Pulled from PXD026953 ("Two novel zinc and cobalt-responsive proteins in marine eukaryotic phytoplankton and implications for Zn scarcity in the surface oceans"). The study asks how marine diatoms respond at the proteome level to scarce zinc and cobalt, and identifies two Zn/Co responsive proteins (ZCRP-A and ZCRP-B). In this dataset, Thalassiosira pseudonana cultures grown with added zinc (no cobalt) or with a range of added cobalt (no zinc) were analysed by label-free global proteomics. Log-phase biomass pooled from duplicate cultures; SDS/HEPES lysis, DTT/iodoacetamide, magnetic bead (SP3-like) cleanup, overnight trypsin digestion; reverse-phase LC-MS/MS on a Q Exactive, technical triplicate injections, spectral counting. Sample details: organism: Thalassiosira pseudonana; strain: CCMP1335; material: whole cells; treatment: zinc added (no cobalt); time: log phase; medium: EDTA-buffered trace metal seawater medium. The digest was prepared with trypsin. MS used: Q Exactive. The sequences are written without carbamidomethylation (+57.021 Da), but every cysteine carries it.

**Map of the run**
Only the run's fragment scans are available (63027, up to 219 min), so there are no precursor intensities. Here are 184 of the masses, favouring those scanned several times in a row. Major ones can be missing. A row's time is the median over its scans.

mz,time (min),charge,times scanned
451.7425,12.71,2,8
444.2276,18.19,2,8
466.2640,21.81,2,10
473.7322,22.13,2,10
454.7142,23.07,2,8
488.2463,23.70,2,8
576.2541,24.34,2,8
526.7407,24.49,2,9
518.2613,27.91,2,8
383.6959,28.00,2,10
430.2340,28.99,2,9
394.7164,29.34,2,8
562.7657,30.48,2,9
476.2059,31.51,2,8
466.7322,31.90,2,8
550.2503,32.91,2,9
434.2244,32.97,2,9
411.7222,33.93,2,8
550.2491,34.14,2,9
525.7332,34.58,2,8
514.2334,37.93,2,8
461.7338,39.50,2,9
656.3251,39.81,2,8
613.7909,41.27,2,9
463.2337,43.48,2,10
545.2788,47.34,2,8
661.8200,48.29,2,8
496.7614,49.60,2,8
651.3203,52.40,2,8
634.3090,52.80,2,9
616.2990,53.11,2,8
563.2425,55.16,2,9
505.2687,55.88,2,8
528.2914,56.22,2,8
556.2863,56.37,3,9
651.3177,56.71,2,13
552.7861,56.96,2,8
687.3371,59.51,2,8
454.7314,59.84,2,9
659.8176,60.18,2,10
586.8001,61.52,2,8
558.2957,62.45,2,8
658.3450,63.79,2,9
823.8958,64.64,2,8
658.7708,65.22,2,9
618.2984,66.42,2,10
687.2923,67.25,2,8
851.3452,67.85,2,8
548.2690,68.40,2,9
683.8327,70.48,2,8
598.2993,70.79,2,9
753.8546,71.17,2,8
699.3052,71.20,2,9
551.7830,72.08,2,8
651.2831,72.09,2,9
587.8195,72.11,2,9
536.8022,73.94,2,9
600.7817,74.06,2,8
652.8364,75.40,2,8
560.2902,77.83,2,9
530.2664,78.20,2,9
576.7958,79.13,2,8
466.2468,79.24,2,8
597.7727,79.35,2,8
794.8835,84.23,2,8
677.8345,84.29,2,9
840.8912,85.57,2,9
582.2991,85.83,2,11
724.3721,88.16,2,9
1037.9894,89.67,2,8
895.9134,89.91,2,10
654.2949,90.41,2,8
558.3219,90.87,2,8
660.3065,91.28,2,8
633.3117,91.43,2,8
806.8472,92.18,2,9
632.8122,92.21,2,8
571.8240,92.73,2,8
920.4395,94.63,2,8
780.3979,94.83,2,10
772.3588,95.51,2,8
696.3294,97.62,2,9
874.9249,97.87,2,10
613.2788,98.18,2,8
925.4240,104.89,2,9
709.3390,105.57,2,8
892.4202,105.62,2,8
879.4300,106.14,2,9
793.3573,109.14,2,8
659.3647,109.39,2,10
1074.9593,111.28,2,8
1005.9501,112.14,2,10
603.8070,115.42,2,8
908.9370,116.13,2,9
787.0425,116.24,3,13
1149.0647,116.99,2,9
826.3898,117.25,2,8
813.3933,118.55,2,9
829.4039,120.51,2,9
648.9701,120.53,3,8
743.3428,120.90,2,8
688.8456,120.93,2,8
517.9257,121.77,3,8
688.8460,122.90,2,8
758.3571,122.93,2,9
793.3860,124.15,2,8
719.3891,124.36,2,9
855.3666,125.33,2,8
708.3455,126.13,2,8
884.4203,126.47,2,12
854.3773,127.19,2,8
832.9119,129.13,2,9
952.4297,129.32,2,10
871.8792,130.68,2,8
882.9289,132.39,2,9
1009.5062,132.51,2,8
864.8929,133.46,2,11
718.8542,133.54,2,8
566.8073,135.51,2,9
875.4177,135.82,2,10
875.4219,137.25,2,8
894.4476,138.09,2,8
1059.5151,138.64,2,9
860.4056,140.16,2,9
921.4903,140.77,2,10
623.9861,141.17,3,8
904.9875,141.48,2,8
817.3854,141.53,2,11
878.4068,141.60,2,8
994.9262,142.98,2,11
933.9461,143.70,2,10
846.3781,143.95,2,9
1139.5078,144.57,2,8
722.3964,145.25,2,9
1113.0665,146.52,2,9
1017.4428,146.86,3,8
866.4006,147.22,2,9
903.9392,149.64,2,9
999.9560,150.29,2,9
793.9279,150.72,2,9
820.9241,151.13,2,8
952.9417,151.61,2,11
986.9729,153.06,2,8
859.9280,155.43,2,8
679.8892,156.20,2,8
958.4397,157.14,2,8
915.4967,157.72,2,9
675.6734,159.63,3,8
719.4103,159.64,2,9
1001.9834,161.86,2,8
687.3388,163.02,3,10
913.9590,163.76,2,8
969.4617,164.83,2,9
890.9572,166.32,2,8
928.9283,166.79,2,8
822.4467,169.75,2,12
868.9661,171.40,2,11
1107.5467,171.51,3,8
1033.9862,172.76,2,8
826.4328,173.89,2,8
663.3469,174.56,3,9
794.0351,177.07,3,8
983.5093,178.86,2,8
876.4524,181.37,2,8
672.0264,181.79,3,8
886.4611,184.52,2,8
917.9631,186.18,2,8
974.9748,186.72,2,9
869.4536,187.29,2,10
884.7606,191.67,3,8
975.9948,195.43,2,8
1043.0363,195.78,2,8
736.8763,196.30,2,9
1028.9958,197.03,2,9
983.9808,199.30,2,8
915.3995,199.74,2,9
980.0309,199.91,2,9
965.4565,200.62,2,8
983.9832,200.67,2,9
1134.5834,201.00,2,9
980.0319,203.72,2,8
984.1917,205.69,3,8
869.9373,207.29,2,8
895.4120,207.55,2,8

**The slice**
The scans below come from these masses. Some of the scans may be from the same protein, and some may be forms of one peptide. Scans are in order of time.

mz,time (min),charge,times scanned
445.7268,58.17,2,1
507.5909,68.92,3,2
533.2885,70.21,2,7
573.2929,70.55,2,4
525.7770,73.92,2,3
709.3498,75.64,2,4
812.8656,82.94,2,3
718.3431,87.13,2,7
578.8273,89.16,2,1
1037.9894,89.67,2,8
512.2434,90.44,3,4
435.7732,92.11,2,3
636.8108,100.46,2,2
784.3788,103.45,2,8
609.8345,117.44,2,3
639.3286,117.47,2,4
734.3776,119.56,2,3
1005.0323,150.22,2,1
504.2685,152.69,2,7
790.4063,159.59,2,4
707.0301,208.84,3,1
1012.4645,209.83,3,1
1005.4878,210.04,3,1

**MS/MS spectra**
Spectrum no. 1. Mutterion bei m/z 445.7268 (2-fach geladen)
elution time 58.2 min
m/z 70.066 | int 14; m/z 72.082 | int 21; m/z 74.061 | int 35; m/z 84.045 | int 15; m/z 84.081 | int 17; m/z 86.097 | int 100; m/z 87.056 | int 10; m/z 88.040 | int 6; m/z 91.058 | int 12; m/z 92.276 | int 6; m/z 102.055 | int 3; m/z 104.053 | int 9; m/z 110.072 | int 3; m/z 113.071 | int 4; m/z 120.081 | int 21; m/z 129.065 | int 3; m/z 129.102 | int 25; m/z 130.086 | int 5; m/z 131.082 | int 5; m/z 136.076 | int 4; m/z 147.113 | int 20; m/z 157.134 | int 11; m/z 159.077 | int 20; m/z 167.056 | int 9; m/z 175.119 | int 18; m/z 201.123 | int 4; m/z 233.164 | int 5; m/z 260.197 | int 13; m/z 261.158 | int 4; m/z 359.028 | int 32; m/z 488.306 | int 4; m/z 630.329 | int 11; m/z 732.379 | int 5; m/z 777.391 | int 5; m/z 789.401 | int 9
Peak annotations: y1 = 147.113; y2 = 260.197; y4 = 488.306; y6 = 732.379; y7 = 789.401; b2 = 159.077; y1-H2O = 129.102; y1-NH3 = 130.086; a1 = 74.061; a2 = 131.082; immonium E-H2O = 84.045; immonium K-NH3 = 84.081; immonium L/I = 86.097; immonium D = 88.040; immonium E = 102.055
Proposed peptides:
#1 TGDEIDIK (confident)
Source protein: Uncharacterized protein (THAPSDRAFT_bd258, B8LEE8, Thalassiosira pseudonana)

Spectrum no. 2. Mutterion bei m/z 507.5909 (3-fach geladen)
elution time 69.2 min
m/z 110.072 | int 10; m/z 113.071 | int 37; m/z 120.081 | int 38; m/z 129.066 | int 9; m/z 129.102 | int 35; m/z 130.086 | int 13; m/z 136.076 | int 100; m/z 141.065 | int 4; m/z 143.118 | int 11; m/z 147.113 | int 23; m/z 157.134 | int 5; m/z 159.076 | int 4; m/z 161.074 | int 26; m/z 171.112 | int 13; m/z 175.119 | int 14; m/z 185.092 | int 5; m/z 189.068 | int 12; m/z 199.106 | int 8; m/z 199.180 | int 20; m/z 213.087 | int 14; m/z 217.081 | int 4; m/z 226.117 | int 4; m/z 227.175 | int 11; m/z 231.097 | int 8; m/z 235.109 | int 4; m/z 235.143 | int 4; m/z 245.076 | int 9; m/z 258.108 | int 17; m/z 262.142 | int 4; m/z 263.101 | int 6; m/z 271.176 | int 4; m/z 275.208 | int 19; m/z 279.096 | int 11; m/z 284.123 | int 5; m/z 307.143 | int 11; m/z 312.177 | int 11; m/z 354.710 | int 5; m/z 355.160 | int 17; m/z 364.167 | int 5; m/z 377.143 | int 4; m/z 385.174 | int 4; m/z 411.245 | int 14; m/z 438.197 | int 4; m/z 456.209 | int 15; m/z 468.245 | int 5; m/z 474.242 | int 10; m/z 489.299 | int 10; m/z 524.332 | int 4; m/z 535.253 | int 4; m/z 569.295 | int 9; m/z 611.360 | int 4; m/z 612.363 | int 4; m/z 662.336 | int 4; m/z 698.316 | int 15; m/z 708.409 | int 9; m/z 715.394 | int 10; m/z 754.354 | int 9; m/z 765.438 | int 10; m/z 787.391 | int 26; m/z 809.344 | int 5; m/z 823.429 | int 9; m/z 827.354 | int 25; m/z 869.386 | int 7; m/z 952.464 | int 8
Peak annotations: y1 = 147.113; y2 = 275.208; y4 = 489.299; y7 = 823.429; y8 = 952.464; b2 = 199.106; b4 = 385.174; b5 = 456.209; b6 = 569.295; b9 = 869.386; y1-H2O = 129.102; y1-NH3 = 130.086; b5-H2O = 438.197; a2 = 171.112; internal DAA = 258.108; internal PDA = 284.123; internal PDAA = 355.160; internal PDAAI = 468.245; immonium Y = 136.076
Proposed peptides:
#1 TPDAAIEGNYVDKK (confident)
Source protein: RS11, ribosomal protein 11 40S small ribosomal subunit (RS11, B8C1P3, Thalassiosira pseudonana)
Likely interfering peptide: EEYDESGPSIVHR, 3+, precursor 506.57. Ions: y1 = 175.119; y2 = 312.177; y3 = 411.245; y4 = 524.332; y5 = 611.360; y6 = 708.409; y7 = 765.438

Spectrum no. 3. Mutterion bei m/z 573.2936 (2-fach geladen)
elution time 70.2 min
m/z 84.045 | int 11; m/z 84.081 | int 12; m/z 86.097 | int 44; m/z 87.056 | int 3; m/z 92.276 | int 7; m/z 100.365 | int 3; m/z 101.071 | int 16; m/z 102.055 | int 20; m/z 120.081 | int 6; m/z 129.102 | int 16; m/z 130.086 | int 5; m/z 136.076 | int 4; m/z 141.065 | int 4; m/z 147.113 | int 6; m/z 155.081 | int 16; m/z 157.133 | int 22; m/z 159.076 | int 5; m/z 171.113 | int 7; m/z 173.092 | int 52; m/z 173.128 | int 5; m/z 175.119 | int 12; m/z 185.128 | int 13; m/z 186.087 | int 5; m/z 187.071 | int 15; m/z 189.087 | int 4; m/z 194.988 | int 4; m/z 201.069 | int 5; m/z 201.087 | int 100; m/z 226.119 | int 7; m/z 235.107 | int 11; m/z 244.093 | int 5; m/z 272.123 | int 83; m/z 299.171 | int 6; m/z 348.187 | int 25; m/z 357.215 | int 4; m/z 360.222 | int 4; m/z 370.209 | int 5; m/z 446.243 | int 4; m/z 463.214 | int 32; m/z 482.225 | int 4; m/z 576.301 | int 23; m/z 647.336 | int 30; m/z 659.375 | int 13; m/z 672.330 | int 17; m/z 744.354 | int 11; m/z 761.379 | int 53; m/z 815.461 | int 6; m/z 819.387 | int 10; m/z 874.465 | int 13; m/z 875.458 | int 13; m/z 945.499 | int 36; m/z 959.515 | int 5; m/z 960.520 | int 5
Peak annotations: y1 = 147.113; y4 = 348.187; y5 = 463.214; y6 = 576.301; y7 = 647.336; y8 = 761.379; y9 = 874.465; y10 = 945.499; b2 = 201.087; b3 = 272.123; y1-H2O = 129.102; y1-NH3 = 130.086; y8-NH3 = 744.354; b5-NH3 = 482.225; a2 = 173.092; internal AL-CO = 157.133; internal AL = 185.128; internal NA = 186.087; internal ALN = 299.171; internal ALNA = 370.209; immonium E-H2O = 84.045; immonium K-NH3 = 84.081; immonium L/I = 86.097; immonium N = 87.056; immonium E = 102.055
Proposed peptides:
#1 AEALNALDGGSK (confident)
Source protein: Peptidase M16 N-terminal domain-containing protein (THAPSDRAFT_23111, B8C5T0, Thalassiosira pseudonana)

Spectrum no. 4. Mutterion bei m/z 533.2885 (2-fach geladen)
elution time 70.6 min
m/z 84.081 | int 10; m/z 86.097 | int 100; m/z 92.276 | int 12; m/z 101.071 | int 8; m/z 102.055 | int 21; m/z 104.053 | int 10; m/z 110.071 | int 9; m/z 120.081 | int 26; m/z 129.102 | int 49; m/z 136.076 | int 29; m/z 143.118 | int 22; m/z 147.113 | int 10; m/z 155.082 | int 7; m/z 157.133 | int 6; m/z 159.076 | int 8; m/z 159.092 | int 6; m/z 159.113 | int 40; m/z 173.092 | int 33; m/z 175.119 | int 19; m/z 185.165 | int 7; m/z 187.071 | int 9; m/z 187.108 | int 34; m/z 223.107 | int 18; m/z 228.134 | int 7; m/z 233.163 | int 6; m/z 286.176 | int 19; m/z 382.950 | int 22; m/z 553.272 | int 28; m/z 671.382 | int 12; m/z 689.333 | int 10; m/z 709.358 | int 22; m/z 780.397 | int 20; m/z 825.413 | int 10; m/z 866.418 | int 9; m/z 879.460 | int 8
Peak annotations: y1 = 175.119; y5 = 553.272; y7 = 709.358; y8 = 780.397; y9 = 879.460; b2 = 187.108; b3 = 286.176; a2 = 159.113; internal VAG = 228.134; immonium Y = 136.076
Proposed peptides:
#1 SVVAGVGAYSR (confident)
Source protein: Acyl-coenzyme A dehydrogenase (THAPS_269316, B5YP04, Thalassiosira pseudonana)

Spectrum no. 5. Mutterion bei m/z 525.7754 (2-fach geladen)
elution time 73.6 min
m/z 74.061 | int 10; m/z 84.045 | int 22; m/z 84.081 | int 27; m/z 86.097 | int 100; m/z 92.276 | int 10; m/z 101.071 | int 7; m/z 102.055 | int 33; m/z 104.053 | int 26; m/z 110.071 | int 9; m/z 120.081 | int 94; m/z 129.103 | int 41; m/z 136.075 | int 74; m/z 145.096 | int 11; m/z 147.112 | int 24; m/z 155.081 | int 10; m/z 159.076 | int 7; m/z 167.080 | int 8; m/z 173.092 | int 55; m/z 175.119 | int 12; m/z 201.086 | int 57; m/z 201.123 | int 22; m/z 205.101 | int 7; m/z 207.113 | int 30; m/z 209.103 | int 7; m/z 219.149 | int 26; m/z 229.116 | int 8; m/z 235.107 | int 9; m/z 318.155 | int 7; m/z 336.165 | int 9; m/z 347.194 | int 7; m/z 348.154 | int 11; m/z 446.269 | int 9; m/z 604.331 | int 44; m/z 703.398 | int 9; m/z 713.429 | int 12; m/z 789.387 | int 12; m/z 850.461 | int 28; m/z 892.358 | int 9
Peak annotations: y1 = 147.112; y3 = 347.194; y6 = 604.331; y7 = 703.398; y8 = 850.461; b2 = 201.086; b3 = 348.154; y1-H2O = 129.103; a2 = 173.092; immonium E-H2O = 84.045; immonium K-NH3 = 84.081; immonium E = 102.055; immonium F = 120.081
Proposed peptides:
#1 AEFVSAVAEK (confident)
Source protein: Uncharacterized protein (THAPSDRAFT_bd258, B8LEE8, Thalassiosira pseudonana)

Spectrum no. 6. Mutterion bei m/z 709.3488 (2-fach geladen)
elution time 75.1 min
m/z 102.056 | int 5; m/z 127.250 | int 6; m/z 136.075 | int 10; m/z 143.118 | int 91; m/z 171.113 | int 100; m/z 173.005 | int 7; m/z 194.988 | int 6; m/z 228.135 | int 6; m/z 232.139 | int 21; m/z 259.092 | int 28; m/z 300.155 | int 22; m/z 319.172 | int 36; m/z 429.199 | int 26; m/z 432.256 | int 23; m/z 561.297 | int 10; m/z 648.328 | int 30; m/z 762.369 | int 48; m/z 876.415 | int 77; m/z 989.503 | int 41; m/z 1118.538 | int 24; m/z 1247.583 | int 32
Peak annotations: y2 = 232.139; y3 = 319.172; y4 = 432.256; y5 = 561.297; y6 = 648.328; y7 = 762.369; y8 = 876.415; y9 = 989.503; y10 = 1118.538; y11 = 1247.583; b2 = 171.113; b3 = 300.155; b4 = 429.199; a2 = 143.118; internal LN = 228.135; internal EE = 259.092; immonium E = 102.056
Proposed peptides:
#1 AVEELNNSELSGR (confident)
Source protein: RRM domain-containing protein (THAPSDRAFT_37126, B8CBN8, Thalassiosira pseudonana)

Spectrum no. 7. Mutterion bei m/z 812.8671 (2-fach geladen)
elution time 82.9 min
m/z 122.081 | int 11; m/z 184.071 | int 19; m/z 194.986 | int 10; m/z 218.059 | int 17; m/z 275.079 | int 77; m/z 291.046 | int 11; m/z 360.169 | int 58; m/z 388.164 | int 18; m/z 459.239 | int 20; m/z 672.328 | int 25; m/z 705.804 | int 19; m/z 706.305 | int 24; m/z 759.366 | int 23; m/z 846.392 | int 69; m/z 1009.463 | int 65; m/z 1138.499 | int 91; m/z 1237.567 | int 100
Peak annotations: y6 = 672.328; y7 = 759.366; y8 = 846.392; y9 = 1009.463; y10 = 1138.499; y11 = 1237.567; b2 = 218.059; b3 = 275.079; b4 = 388.164; a4 = 360.169
Proposed peptides:
#1 GCGIVEYSSPEEAAR (confident)
Source protein: RRM domain-containing protein (THAPSDRAFT_37126, B8CBN8, Thalassiosira pseudonana)

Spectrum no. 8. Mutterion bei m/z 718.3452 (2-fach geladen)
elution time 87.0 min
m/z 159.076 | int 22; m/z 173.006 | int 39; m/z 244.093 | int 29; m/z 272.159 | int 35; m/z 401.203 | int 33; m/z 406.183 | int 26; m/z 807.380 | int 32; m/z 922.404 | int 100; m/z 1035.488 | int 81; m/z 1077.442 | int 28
Peak annotations: y3 = 406.183; y7 = 807.380; y8 = 922.404; y9 = 1035.488; b2 = 159.076; b3 = 272.159; b4 = 401.203
Proposed peptides:
#1 TGLEIDSTNVACR (confident)
Source protein: STI1/HOP DP domain-containing protein (THAPSDRAFT_3416, B8BXQ9, Thalassiosira pseudonana)

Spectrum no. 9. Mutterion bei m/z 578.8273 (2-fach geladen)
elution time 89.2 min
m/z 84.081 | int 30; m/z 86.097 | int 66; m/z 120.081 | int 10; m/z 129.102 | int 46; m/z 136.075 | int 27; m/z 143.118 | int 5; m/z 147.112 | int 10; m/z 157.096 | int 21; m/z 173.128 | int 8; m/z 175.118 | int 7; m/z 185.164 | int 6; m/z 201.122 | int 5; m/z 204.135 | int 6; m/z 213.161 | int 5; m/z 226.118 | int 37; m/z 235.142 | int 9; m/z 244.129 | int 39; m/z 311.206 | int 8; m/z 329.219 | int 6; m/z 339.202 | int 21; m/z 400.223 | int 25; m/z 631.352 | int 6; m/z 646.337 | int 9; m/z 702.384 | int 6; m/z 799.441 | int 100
Peak annotations: y1 = 175.118; y7 = 631.352; y8 = 702.384; y9 = 799.441; y9 2+ = 400.223; b2 = 157.096; b3 = 244.129; b3-H2O = 226.118; b4-H2O = 339.202; a2 = 129.102; internal SL-CO = 173.128; internal SL = 201.122; immonium L/I = 86.097
Proposed peptides:
#1 GVSLPAGSIGAAR as its M+1 isotope (confident)
Source protein: Acyl-coenzyme A dehydrogenase (THAPS_269316, B5YP04, Thalassiosira pseudonana)

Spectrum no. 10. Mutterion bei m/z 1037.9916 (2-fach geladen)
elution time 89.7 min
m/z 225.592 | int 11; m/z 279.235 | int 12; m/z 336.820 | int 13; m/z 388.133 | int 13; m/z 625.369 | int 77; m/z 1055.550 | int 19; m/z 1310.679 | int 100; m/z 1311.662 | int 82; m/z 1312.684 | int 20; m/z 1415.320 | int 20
Peak annotations: y7 = 625.369; y13 = 1055.550; y16 = 1310.679; internal EEE = 388.133
Proposed peptides:
#1 MVEEEFPSAGASSGAPPAAAAK (tentative)
Source protein: Peptidase M16 N-terminal domain-containing protein (THAPSDRAFT_23111, B8C5T0, Thalassiosira pseudonana), if the peptide is right

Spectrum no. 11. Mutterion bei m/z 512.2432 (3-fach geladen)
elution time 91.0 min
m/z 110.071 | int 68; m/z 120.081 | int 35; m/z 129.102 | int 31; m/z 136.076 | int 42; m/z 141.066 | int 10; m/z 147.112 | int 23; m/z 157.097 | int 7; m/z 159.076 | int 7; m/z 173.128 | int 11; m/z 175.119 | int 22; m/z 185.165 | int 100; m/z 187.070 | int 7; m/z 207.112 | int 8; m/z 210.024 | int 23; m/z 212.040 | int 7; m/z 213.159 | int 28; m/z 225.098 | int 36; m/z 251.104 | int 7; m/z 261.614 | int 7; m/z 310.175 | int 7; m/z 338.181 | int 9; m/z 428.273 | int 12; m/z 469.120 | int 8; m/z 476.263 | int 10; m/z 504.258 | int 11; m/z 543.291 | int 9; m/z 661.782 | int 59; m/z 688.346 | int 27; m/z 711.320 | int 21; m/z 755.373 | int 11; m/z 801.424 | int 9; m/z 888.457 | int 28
Peak annotations: no assignments
Proposed peptides: no confident match

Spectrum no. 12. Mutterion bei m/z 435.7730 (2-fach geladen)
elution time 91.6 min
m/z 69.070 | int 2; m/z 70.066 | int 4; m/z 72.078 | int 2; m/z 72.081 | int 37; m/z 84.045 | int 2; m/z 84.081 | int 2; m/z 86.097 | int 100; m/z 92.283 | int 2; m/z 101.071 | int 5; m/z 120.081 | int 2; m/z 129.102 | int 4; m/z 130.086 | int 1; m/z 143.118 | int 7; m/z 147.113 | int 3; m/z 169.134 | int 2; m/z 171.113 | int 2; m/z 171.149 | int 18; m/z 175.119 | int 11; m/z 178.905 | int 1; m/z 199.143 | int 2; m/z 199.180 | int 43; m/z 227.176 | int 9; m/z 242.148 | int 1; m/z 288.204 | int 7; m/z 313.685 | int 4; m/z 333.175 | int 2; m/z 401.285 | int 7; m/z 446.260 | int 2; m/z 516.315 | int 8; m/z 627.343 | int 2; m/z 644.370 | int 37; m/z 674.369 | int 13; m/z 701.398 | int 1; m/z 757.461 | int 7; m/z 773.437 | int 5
Peak annotations: no assignments
Proposed peptides: unidentified

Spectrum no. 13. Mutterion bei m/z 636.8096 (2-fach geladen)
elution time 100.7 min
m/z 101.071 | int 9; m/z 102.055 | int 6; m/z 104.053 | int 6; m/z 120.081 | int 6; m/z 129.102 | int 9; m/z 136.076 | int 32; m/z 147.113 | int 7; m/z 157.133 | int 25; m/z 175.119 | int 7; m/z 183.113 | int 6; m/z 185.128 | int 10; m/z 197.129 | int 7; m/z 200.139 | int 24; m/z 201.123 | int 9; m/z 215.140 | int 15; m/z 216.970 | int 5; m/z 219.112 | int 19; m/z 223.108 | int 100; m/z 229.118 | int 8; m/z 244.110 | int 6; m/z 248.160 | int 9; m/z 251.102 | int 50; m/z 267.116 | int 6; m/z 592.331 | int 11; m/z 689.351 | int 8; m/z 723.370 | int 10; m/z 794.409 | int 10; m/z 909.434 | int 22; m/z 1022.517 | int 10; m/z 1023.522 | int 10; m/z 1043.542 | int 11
Peak annotations: y1 = 147.113; y2 = 248.160; y6 = 592.331; y7 = 723.370; y8 = 794.409; y9 = 909.434; y10 = 1022.517; b2 = 251.102; y1-H2O = 129.102; a2 = 223.108; internal VT-H2O = 183.113; internal VT = 201.123; internal LD = 229.118; immonium M = 104.053; immonium Y = 136.076; y10 isotope = 1023.522
Proposed peptides:
#1 SYLDAMSTGVTK (confident)
Source protein: Diatom pyrenoid component 2 domain-containing protein (THAPSDRAFT_1786, B8BRY1, Thalassiosira pseudonana)

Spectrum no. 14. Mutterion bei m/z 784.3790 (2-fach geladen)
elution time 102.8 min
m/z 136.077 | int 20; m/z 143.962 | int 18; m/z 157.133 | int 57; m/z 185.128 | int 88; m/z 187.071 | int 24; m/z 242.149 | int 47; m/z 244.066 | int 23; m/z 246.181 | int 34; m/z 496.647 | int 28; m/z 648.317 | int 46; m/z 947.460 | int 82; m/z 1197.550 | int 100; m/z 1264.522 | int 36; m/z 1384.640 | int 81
Peak annotations: y2 = 246.181; y6 = 648.317; y9 = 947.460; y11 = 1197.550; b2 = 185.128; b3 = 242.149; a2 = 157.133; internal GE = 187.071; immonium Y = 136.077
Proposed peptides:
#1 ALGESYDAISEADVK (fairly confident)
Source protein: Peptidase M16 N-terminal domain-containing protein (THAPSDRAFT_23111, B8C5T0, Thalassiosira pseudonana)

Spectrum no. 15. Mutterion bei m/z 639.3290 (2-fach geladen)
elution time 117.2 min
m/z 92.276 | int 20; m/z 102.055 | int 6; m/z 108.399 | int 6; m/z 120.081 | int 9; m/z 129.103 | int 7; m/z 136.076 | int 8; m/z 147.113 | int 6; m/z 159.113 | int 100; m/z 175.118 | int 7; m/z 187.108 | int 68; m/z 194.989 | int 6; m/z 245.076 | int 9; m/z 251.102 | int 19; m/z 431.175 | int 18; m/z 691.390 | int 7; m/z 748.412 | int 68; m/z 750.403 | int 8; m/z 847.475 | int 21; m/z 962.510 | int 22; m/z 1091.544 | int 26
Peak annotations: y1 = 175.118; y6 = 691.390; y7 = 748.412; y8 = 847.475; y9 = 962.510; y10 = 1091.544; b2 = 187.108; b4 = 431.175; a2 = 159.113; internal ED = 245.076; immonium E = 102.055; immonium F = 120.081
Proposed peptides:
#1 SVEDVGGQLFAR (confident)
Source protein: Peptidase M16 N-terminal domain-containing protein (THAPSDRAFT_23111, B8C5T0, Thalassiosira pseudonana)

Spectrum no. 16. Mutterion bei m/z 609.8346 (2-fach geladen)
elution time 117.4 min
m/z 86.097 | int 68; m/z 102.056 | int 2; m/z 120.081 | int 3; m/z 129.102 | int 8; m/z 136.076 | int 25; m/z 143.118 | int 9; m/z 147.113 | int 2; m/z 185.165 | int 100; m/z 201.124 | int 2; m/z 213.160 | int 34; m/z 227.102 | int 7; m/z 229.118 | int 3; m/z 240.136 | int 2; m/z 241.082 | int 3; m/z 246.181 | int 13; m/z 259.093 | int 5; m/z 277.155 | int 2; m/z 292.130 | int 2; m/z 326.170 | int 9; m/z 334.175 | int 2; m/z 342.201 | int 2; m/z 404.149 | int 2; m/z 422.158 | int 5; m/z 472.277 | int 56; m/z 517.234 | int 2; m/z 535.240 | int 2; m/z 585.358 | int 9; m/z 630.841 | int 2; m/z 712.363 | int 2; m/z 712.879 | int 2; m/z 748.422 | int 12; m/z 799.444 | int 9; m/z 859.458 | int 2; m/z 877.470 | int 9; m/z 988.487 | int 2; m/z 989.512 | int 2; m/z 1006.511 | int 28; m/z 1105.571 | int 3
Peak annotations: y1 = 147.113; y2 = 246.181; y4 = 472.277; y5 = 585.358; y6 = 748.422; y7 = 877.470; y8 = 1006.511; y9 = 1105.571; b2 = 213.160; b3 = 342.201; y1-H2O = 129.102; y7-H2O = 859.458; y8-H2O = 988.487; a2 = 185.165; internal VE-CO = 201.124; internal PE = 227.102; internal VE = 229.118; internal EE-H2O = 241.082; internal EE = 259.093; internal YL = 277.155; internal PEV = 326.170; internal EEY = 422.158; internal EEYL = 535.240; immonium L/I = 86.097; immonium E = 102.056; immonium Y = 136.076
Proposed peptides:
#1 LVEEYLPEVK (confident)
Source protein: Uncharacterized protein (THAPSDRAFT_20812, B8BQT6, Thalassiosira pseudonana)

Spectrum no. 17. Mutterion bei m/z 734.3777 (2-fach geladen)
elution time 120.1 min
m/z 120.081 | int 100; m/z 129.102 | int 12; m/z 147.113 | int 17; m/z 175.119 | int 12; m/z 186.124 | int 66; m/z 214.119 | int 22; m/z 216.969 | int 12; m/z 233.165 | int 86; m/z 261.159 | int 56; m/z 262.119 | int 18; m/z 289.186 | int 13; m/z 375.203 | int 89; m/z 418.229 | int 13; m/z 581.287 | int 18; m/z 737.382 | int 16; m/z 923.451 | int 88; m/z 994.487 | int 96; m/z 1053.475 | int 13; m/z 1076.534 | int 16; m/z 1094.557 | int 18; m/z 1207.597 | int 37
Peak annotations: y1 = 147.113; y3 = 289.186; y4 = 418.229; y5 = 581.287; y7 = 737.382; y9 = 923.451; y10 = 994.487; y12 = 1207.597; b2 = 261.159; b3 = 375.203; y1-H2O = 129.102; y11-NH3 = 1076.534; a2 = 233.165; internal NV-CO = 186.124; internal NV = 214.119; internal FN = 262.119; immonium F = 120.081
Proposed peptides:
#1 LFNVAGEGVYEAAK (confident)
Source protein: RL17A, ribosomal protein 27A 60S large ribosomal subunit (RL27A, B8BVY6, Thalassiosira pseudonana)

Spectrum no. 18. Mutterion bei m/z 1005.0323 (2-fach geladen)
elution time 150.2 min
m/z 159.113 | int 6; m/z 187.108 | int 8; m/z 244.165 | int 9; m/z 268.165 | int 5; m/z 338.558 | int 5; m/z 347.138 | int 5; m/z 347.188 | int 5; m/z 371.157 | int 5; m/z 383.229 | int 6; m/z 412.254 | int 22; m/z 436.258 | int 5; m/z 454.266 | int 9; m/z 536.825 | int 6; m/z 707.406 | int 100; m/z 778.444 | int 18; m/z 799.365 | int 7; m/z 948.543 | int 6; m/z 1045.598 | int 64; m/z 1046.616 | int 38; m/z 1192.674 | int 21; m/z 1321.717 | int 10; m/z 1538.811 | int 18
Peak annotations: y2 = 244.165; y4 = 412.254; y7 = 707.406; y8 = 778.444; y10 = 948.543; y11 = 1045.598; y12 = 1192.674; y13 = 1321.717; b2 = 187.108; b4-H2O = 383.229; b5-H2O = 454.266; a2 = 159.113; internal PGL = 268.165; internal PGLAP = 436.258
Proposed peptides:
#1 SVLTASEEFPGLAPPTPAPK (fairly confident)
Source protein: Peptidase M16 N-terminal domain-containing protein (THAPSDRAFT_23111, B8C5T0, Thalassiosira pseudonana)

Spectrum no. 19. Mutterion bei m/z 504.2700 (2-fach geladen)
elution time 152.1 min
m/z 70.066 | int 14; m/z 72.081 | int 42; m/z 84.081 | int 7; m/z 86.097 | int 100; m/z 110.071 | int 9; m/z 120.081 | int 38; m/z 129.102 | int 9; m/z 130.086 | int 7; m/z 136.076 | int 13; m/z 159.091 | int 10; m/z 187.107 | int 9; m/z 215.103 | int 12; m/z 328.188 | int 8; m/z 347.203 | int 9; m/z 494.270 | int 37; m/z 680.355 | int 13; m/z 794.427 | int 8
Peak annotations: y3 = 347.203; y4 = 494.270; y5 = 680.355; b2 = 215.103; b3 = 328.188; a2 = 187.107; immonium V = 72.081; immonium L/I = 86.097; immonium F = 120.081; immonium W = 159.091
Proposed peptides:
#1 VDLWFATR (confident)
Source protein: RL9, ribosomal protein 9 (RL9, B8BVQ0, Thalassiosira pseudonana)

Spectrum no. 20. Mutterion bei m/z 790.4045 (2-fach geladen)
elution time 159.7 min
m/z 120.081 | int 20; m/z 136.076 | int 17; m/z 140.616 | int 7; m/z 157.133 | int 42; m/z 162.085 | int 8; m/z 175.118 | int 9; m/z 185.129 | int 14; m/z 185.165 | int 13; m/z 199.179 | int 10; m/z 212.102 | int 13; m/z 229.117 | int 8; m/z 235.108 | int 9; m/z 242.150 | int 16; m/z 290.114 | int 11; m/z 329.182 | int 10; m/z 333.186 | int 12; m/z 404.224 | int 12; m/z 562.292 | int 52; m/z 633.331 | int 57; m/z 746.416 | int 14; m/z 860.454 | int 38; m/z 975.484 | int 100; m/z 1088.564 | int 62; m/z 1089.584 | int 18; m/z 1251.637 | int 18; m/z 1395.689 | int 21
Peak annotations: y1 = 175.118; y3 = 333.186; y4 = 404.224; y6 = 562.292; y7 = 633.331; y8 = 746.416; y9 = 860.454; y10 = 975.484; y11 = 1088.564; y12 = 1251.637; y14 = 1395.689; b2 = 185.129; b3 = 242.150; b4 = 329.182; a2 = 157.133; internal LD = 229.117; immonium Y = 136.076
Proposed peptides:
#1 AIGSYLDNLASAASAR (confident)
Source protein: Diatom pyrenoid component 2 domain-containing protein (THAPSDRAFT_1786, B8BRY1, Thalassiosira pseudonana)

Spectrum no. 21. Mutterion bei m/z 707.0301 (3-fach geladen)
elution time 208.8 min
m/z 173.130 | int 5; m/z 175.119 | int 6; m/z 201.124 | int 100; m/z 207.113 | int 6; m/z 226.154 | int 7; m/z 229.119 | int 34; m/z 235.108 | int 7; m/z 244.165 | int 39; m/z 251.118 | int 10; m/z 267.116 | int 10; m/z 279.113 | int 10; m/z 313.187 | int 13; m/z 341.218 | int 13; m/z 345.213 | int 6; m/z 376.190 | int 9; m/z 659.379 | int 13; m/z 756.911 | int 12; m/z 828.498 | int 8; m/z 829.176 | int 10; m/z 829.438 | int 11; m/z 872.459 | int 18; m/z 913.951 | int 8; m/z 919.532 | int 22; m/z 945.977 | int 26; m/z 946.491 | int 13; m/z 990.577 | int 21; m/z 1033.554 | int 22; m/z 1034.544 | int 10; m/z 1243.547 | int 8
Peak annotations: y2 = 244.165; y3 = 345.213; y13 2+ = 756.911; y16 2+ = 872.459; y17 2+ = 945.977; b2 = 229.119; b3 = 376.190; y2-H2O = 226.154; a2 = 201.124; internal FS-CO = 207.113; internal FS = 235.108
Proposed peptides:
#1 DIFSGSPSLQHLIDTYTPK (fairly confident)
Source protein: Acyl-coenzyme A dehydrogenase (THAPS_269316, B5YP04, Thalassiosira pseudonana)

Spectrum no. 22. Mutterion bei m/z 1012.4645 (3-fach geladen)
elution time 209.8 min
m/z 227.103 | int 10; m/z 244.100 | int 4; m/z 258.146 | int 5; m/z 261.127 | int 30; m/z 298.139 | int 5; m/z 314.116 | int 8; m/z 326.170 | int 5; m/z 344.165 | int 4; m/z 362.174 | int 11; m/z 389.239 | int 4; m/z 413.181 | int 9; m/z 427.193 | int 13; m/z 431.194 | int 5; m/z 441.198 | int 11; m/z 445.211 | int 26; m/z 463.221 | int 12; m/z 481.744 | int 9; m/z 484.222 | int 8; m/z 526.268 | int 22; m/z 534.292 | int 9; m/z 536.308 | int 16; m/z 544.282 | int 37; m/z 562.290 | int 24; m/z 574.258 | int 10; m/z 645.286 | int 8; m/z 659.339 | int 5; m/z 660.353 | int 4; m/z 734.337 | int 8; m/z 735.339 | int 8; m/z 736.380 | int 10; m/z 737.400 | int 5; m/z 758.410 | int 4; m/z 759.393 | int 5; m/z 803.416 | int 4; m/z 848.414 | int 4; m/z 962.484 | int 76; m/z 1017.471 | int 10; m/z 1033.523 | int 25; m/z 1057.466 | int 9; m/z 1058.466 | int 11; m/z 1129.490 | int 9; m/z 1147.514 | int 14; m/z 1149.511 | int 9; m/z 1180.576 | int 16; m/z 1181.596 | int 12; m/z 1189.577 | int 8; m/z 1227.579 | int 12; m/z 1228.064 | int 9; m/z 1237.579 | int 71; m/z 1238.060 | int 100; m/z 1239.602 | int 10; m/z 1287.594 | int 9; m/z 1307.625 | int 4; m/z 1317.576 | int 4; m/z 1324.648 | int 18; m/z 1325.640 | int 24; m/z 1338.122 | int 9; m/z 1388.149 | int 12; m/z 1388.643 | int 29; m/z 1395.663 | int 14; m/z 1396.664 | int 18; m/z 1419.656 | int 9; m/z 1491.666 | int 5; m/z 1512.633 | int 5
Peak annotations: y3 = 389.239; y4 = 536.308; y6 = 736.380; y8 = 962.484; y8 2+ = 481.744; y9 = 1033.523; y10 = 1180.576; y12 = 1324.648; y13 = 1395.663; y18 2+ = 1017.471; y22 2+ = 1237.579; y25 2+ = 1388.149; b2 = 261.127; b3 = 362.174; b4 = 463.221; b5 = 562.290; b6 = 659.339; y2-H2O = 258.146; y7-NH3 = 848.414; y12-NH3 = 1307.625; b3-H2O = 344.165; b4-H2O = 445.211; b5-H2O = 544.282; a5 = 534.292; internal PE = 227.103; internal APE = 298.139; internal PLD = 326.170; internal PLDD = 441.198; internal PLDDFG = 645.286; y25 2+ isotope = 1388.643; y13 isotope = 1396.664
Proposed peptides:
#1 LM(ox)TTVPLDDFGPWEASGFAPEAEFLEK + a sodium ion in place of a proton (+21.982 Da) (site open) (fairly confident)
Source protein: Uncharacterized protein (THAPSDRAFT_20812, B8BQT6, Thalassiosira pseudonana)

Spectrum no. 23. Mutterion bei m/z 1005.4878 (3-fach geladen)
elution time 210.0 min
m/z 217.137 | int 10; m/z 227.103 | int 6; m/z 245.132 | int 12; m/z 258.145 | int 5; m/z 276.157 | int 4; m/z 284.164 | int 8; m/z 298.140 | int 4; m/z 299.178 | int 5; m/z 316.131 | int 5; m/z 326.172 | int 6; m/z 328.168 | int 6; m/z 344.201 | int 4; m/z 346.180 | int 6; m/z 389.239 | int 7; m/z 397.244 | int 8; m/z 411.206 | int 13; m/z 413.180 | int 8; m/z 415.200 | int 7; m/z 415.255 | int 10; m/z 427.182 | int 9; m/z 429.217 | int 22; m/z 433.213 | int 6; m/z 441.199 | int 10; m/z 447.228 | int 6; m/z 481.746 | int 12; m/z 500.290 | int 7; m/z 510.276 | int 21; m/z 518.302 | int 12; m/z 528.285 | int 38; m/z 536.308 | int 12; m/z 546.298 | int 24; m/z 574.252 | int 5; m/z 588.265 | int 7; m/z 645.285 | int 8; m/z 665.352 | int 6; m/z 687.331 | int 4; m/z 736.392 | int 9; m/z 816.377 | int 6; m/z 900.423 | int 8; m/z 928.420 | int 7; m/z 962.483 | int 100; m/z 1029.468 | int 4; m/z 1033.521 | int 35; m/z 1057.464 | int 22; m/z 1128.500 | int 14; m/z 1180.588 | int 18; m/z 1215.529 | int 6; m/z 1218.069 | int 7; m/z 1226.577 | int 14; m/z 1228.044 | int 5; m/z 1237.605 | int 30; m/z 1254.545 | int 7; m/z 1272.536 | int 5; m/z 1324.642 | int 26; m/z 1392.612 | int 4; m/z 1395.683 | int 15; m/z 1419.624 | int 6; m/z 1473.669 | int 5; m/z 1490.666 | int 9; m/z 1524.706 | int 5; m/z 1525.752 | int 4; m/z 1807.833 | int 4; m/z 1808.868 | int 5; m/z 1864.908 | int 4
Peak annotations: y2 = 276.157; y3 = 389.239; y4 = 536.308; y5 = 665.352; y6 = 736.392; y8 = 962.483; y8 2+ = 481.746; y9 = 1033.521; y10 = 1180.588; y11 = 1237.605; y12 = 1324.642; y13 = 1395.683; b2 = 245.132; b3 = 346.180; b4 = 447.228; b5 = 546.298; y2-H2O = 258.145; y4-H2O = 518.302; b3-H2O = 328.168; b4-H2O = 429.217; b5-H2O = 528.285; a2 = 217.137; internal PE = 227.103; internal APE = 298.140; internal PLD = 326.172; internal PEAE = 427.182; internal MTTV = 433.213; internal PLDD = 441.199; internal PEAEF = 574.252; internal PLDDF = 588.265; internal PLDDFG = 645.285; internal PEAEFL = 687.331
Proposed peptides:
#1 LMTTVPLDDFGPW(ox)EASGFAPEAEFLEK as its M+1 isotope (tentative)
#2 LMTTVP(ox)LDDFGPWEASGFAPEAEFLEK as its M+1 isotope (doubtful)
#3 LMTTVPLDDFGP(ox)WEASGFAPEAEFLEK as its M+1 isotope (doubtful)
Localization is not certain.
Source protein: Uncharacterized protein (THAPSDRAFT_20812, B8BQT6, Thalassiosira pseudonana)

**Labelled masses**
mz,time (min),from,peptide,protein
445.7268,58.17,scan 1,TGDEIDIK,Uncharacterized protein (B8LEE8)
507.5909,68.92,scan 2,TPDAAIEGNYVDKK,RS11
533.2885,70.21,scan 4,SVVAGVGAYSR,Acyl-coenzyme A dehydrogenase (B5YP04)
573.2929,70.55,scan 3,AEALNALDGGSK,Peptidase M16 N-terminal domain-containing protein (B8C5T0)
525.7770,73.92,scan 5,AEFVSAVAEK,Uncharacterized protein (B8LEE8)
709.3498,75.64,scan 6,AVEELNNSELSGR,RRM domain-containing protein (B8CBN8)
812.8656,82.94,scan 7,GCGIVEYSSPEEAAR,RRM domain-containing protein (B8CBN8)
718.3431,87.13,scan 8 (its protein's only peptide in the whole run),TGLEIDSTNVACR,STI1/HOP DP domain-containing protein (B8BXQ9) (rests on one peptide)
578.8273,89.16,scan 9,GVSLPAGSIGAAR as its M+1 isotope,Acyl-coenzyme A dehydrogenase (B5YP04)
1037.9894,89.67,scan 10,MVEEEFPSAGASSGAPPAAAAK (uncertain),"Peptidase M16 N-terminal domain-containing protein (B8C5T0), if the peptide is right"
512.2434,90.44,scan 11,unassigned,-
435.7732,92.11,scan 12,unassigned,-
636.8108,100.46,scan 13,SYLDAMSTGVTK,Diatom pyrenoid component 2 domain-containing protein (B8BRY1)
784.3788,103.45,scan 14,ALGESYDAISEADVK,Peptidase M16 N-terminal domain-containing protein (B8C5T0)
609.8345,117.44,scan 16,LVEEYLPEVK,Uncharacterized protein (B8BQT6)
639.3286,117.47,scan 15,SVEDVGGQLFAR,Peptidase M16 N-terminal domain-containing protein (B8C5T0)
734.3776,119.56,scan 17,LFNVAGEGVYEAAK,RL27A
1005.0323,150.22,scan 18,SVLTASEEFPGLAPPTPAPK,Peptidase M16 N-terminal domain-containing protein (B8C5T0)
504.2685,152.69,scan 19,VDLWFATR,RL9
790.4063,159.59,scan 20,AIGSYLDNLASAASAR,Diatom pyrenoid component 2 domain-containing protein (B8BRY1)
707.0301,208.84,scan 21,DIFSGSPSLQHLIDTYTPK,Acyl-coenzyme A dehydrogenase (B5YP04)
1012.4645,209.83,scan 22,LM(ox)TTVPLDDFGPWEASGFAPEAEFLEK with a sodium ion in place of a proton (+21.982 Da); the site is not settled,Uncharacterized protein (B8BQT6)
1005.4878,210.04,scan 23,LMTTVPLDDFGPW(ox)EASGFAPEAEFLEK as its M+1 isotope (site uncertain),Uncharacterized protein (B8BQT6)

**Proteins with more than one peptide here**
- Scans 1 and 5: 2 peptides of Uncharacterized protein (THAPSDRAFT_bd258, B8LEE8, Thalassiosira pseudonana). These scans cover residues 2-11 and 63-70 of its 85 residues.
- Scans 3, 14, 15 and 18: 4 peptides of Peptidase M16 N-terminal domain-containing protein (THAPSDRAFT_23111, B8C5T0, Thalassiosira pseudonana). These scans cover residues 19-38, 107-118, 348-359 and 379-393 of its 426 residues. Scan 10 may belong here too.
- Scans 4, 9 and 21: 3 peptides of Acyl-coenzyme A dehydrogenase (THAPS_269316, B5YP04, Thalassiosira pseudonana). These scans cover residues 81-99 and 353-376 of its 806 residues.
- Scans 6 and 7: 2 peptides of RRM domain-containing protein (THAPSDRAFT_37126, B8CBN8, Thalassiosira pseudonana). These scans cover residues 41-68 of its 189 residues.
- Scans 13 and 20: 2 peptides of Diatom pyrenoid component 2 domain-containing protein (THAPSDRAFT_1786, B8BRY1, Thalassiosira pseudonana). These scans cover residues 189-200 and 480-495 of its 978 residues.
- Scans 16, 22 and 23: 2 peptides of Uncharacterized protein (THAPSDRAFT_20812, B8BQT6, Thalassiosira pseudonana). These scans cover residues 72-81 and 102-128 of its 148 residues.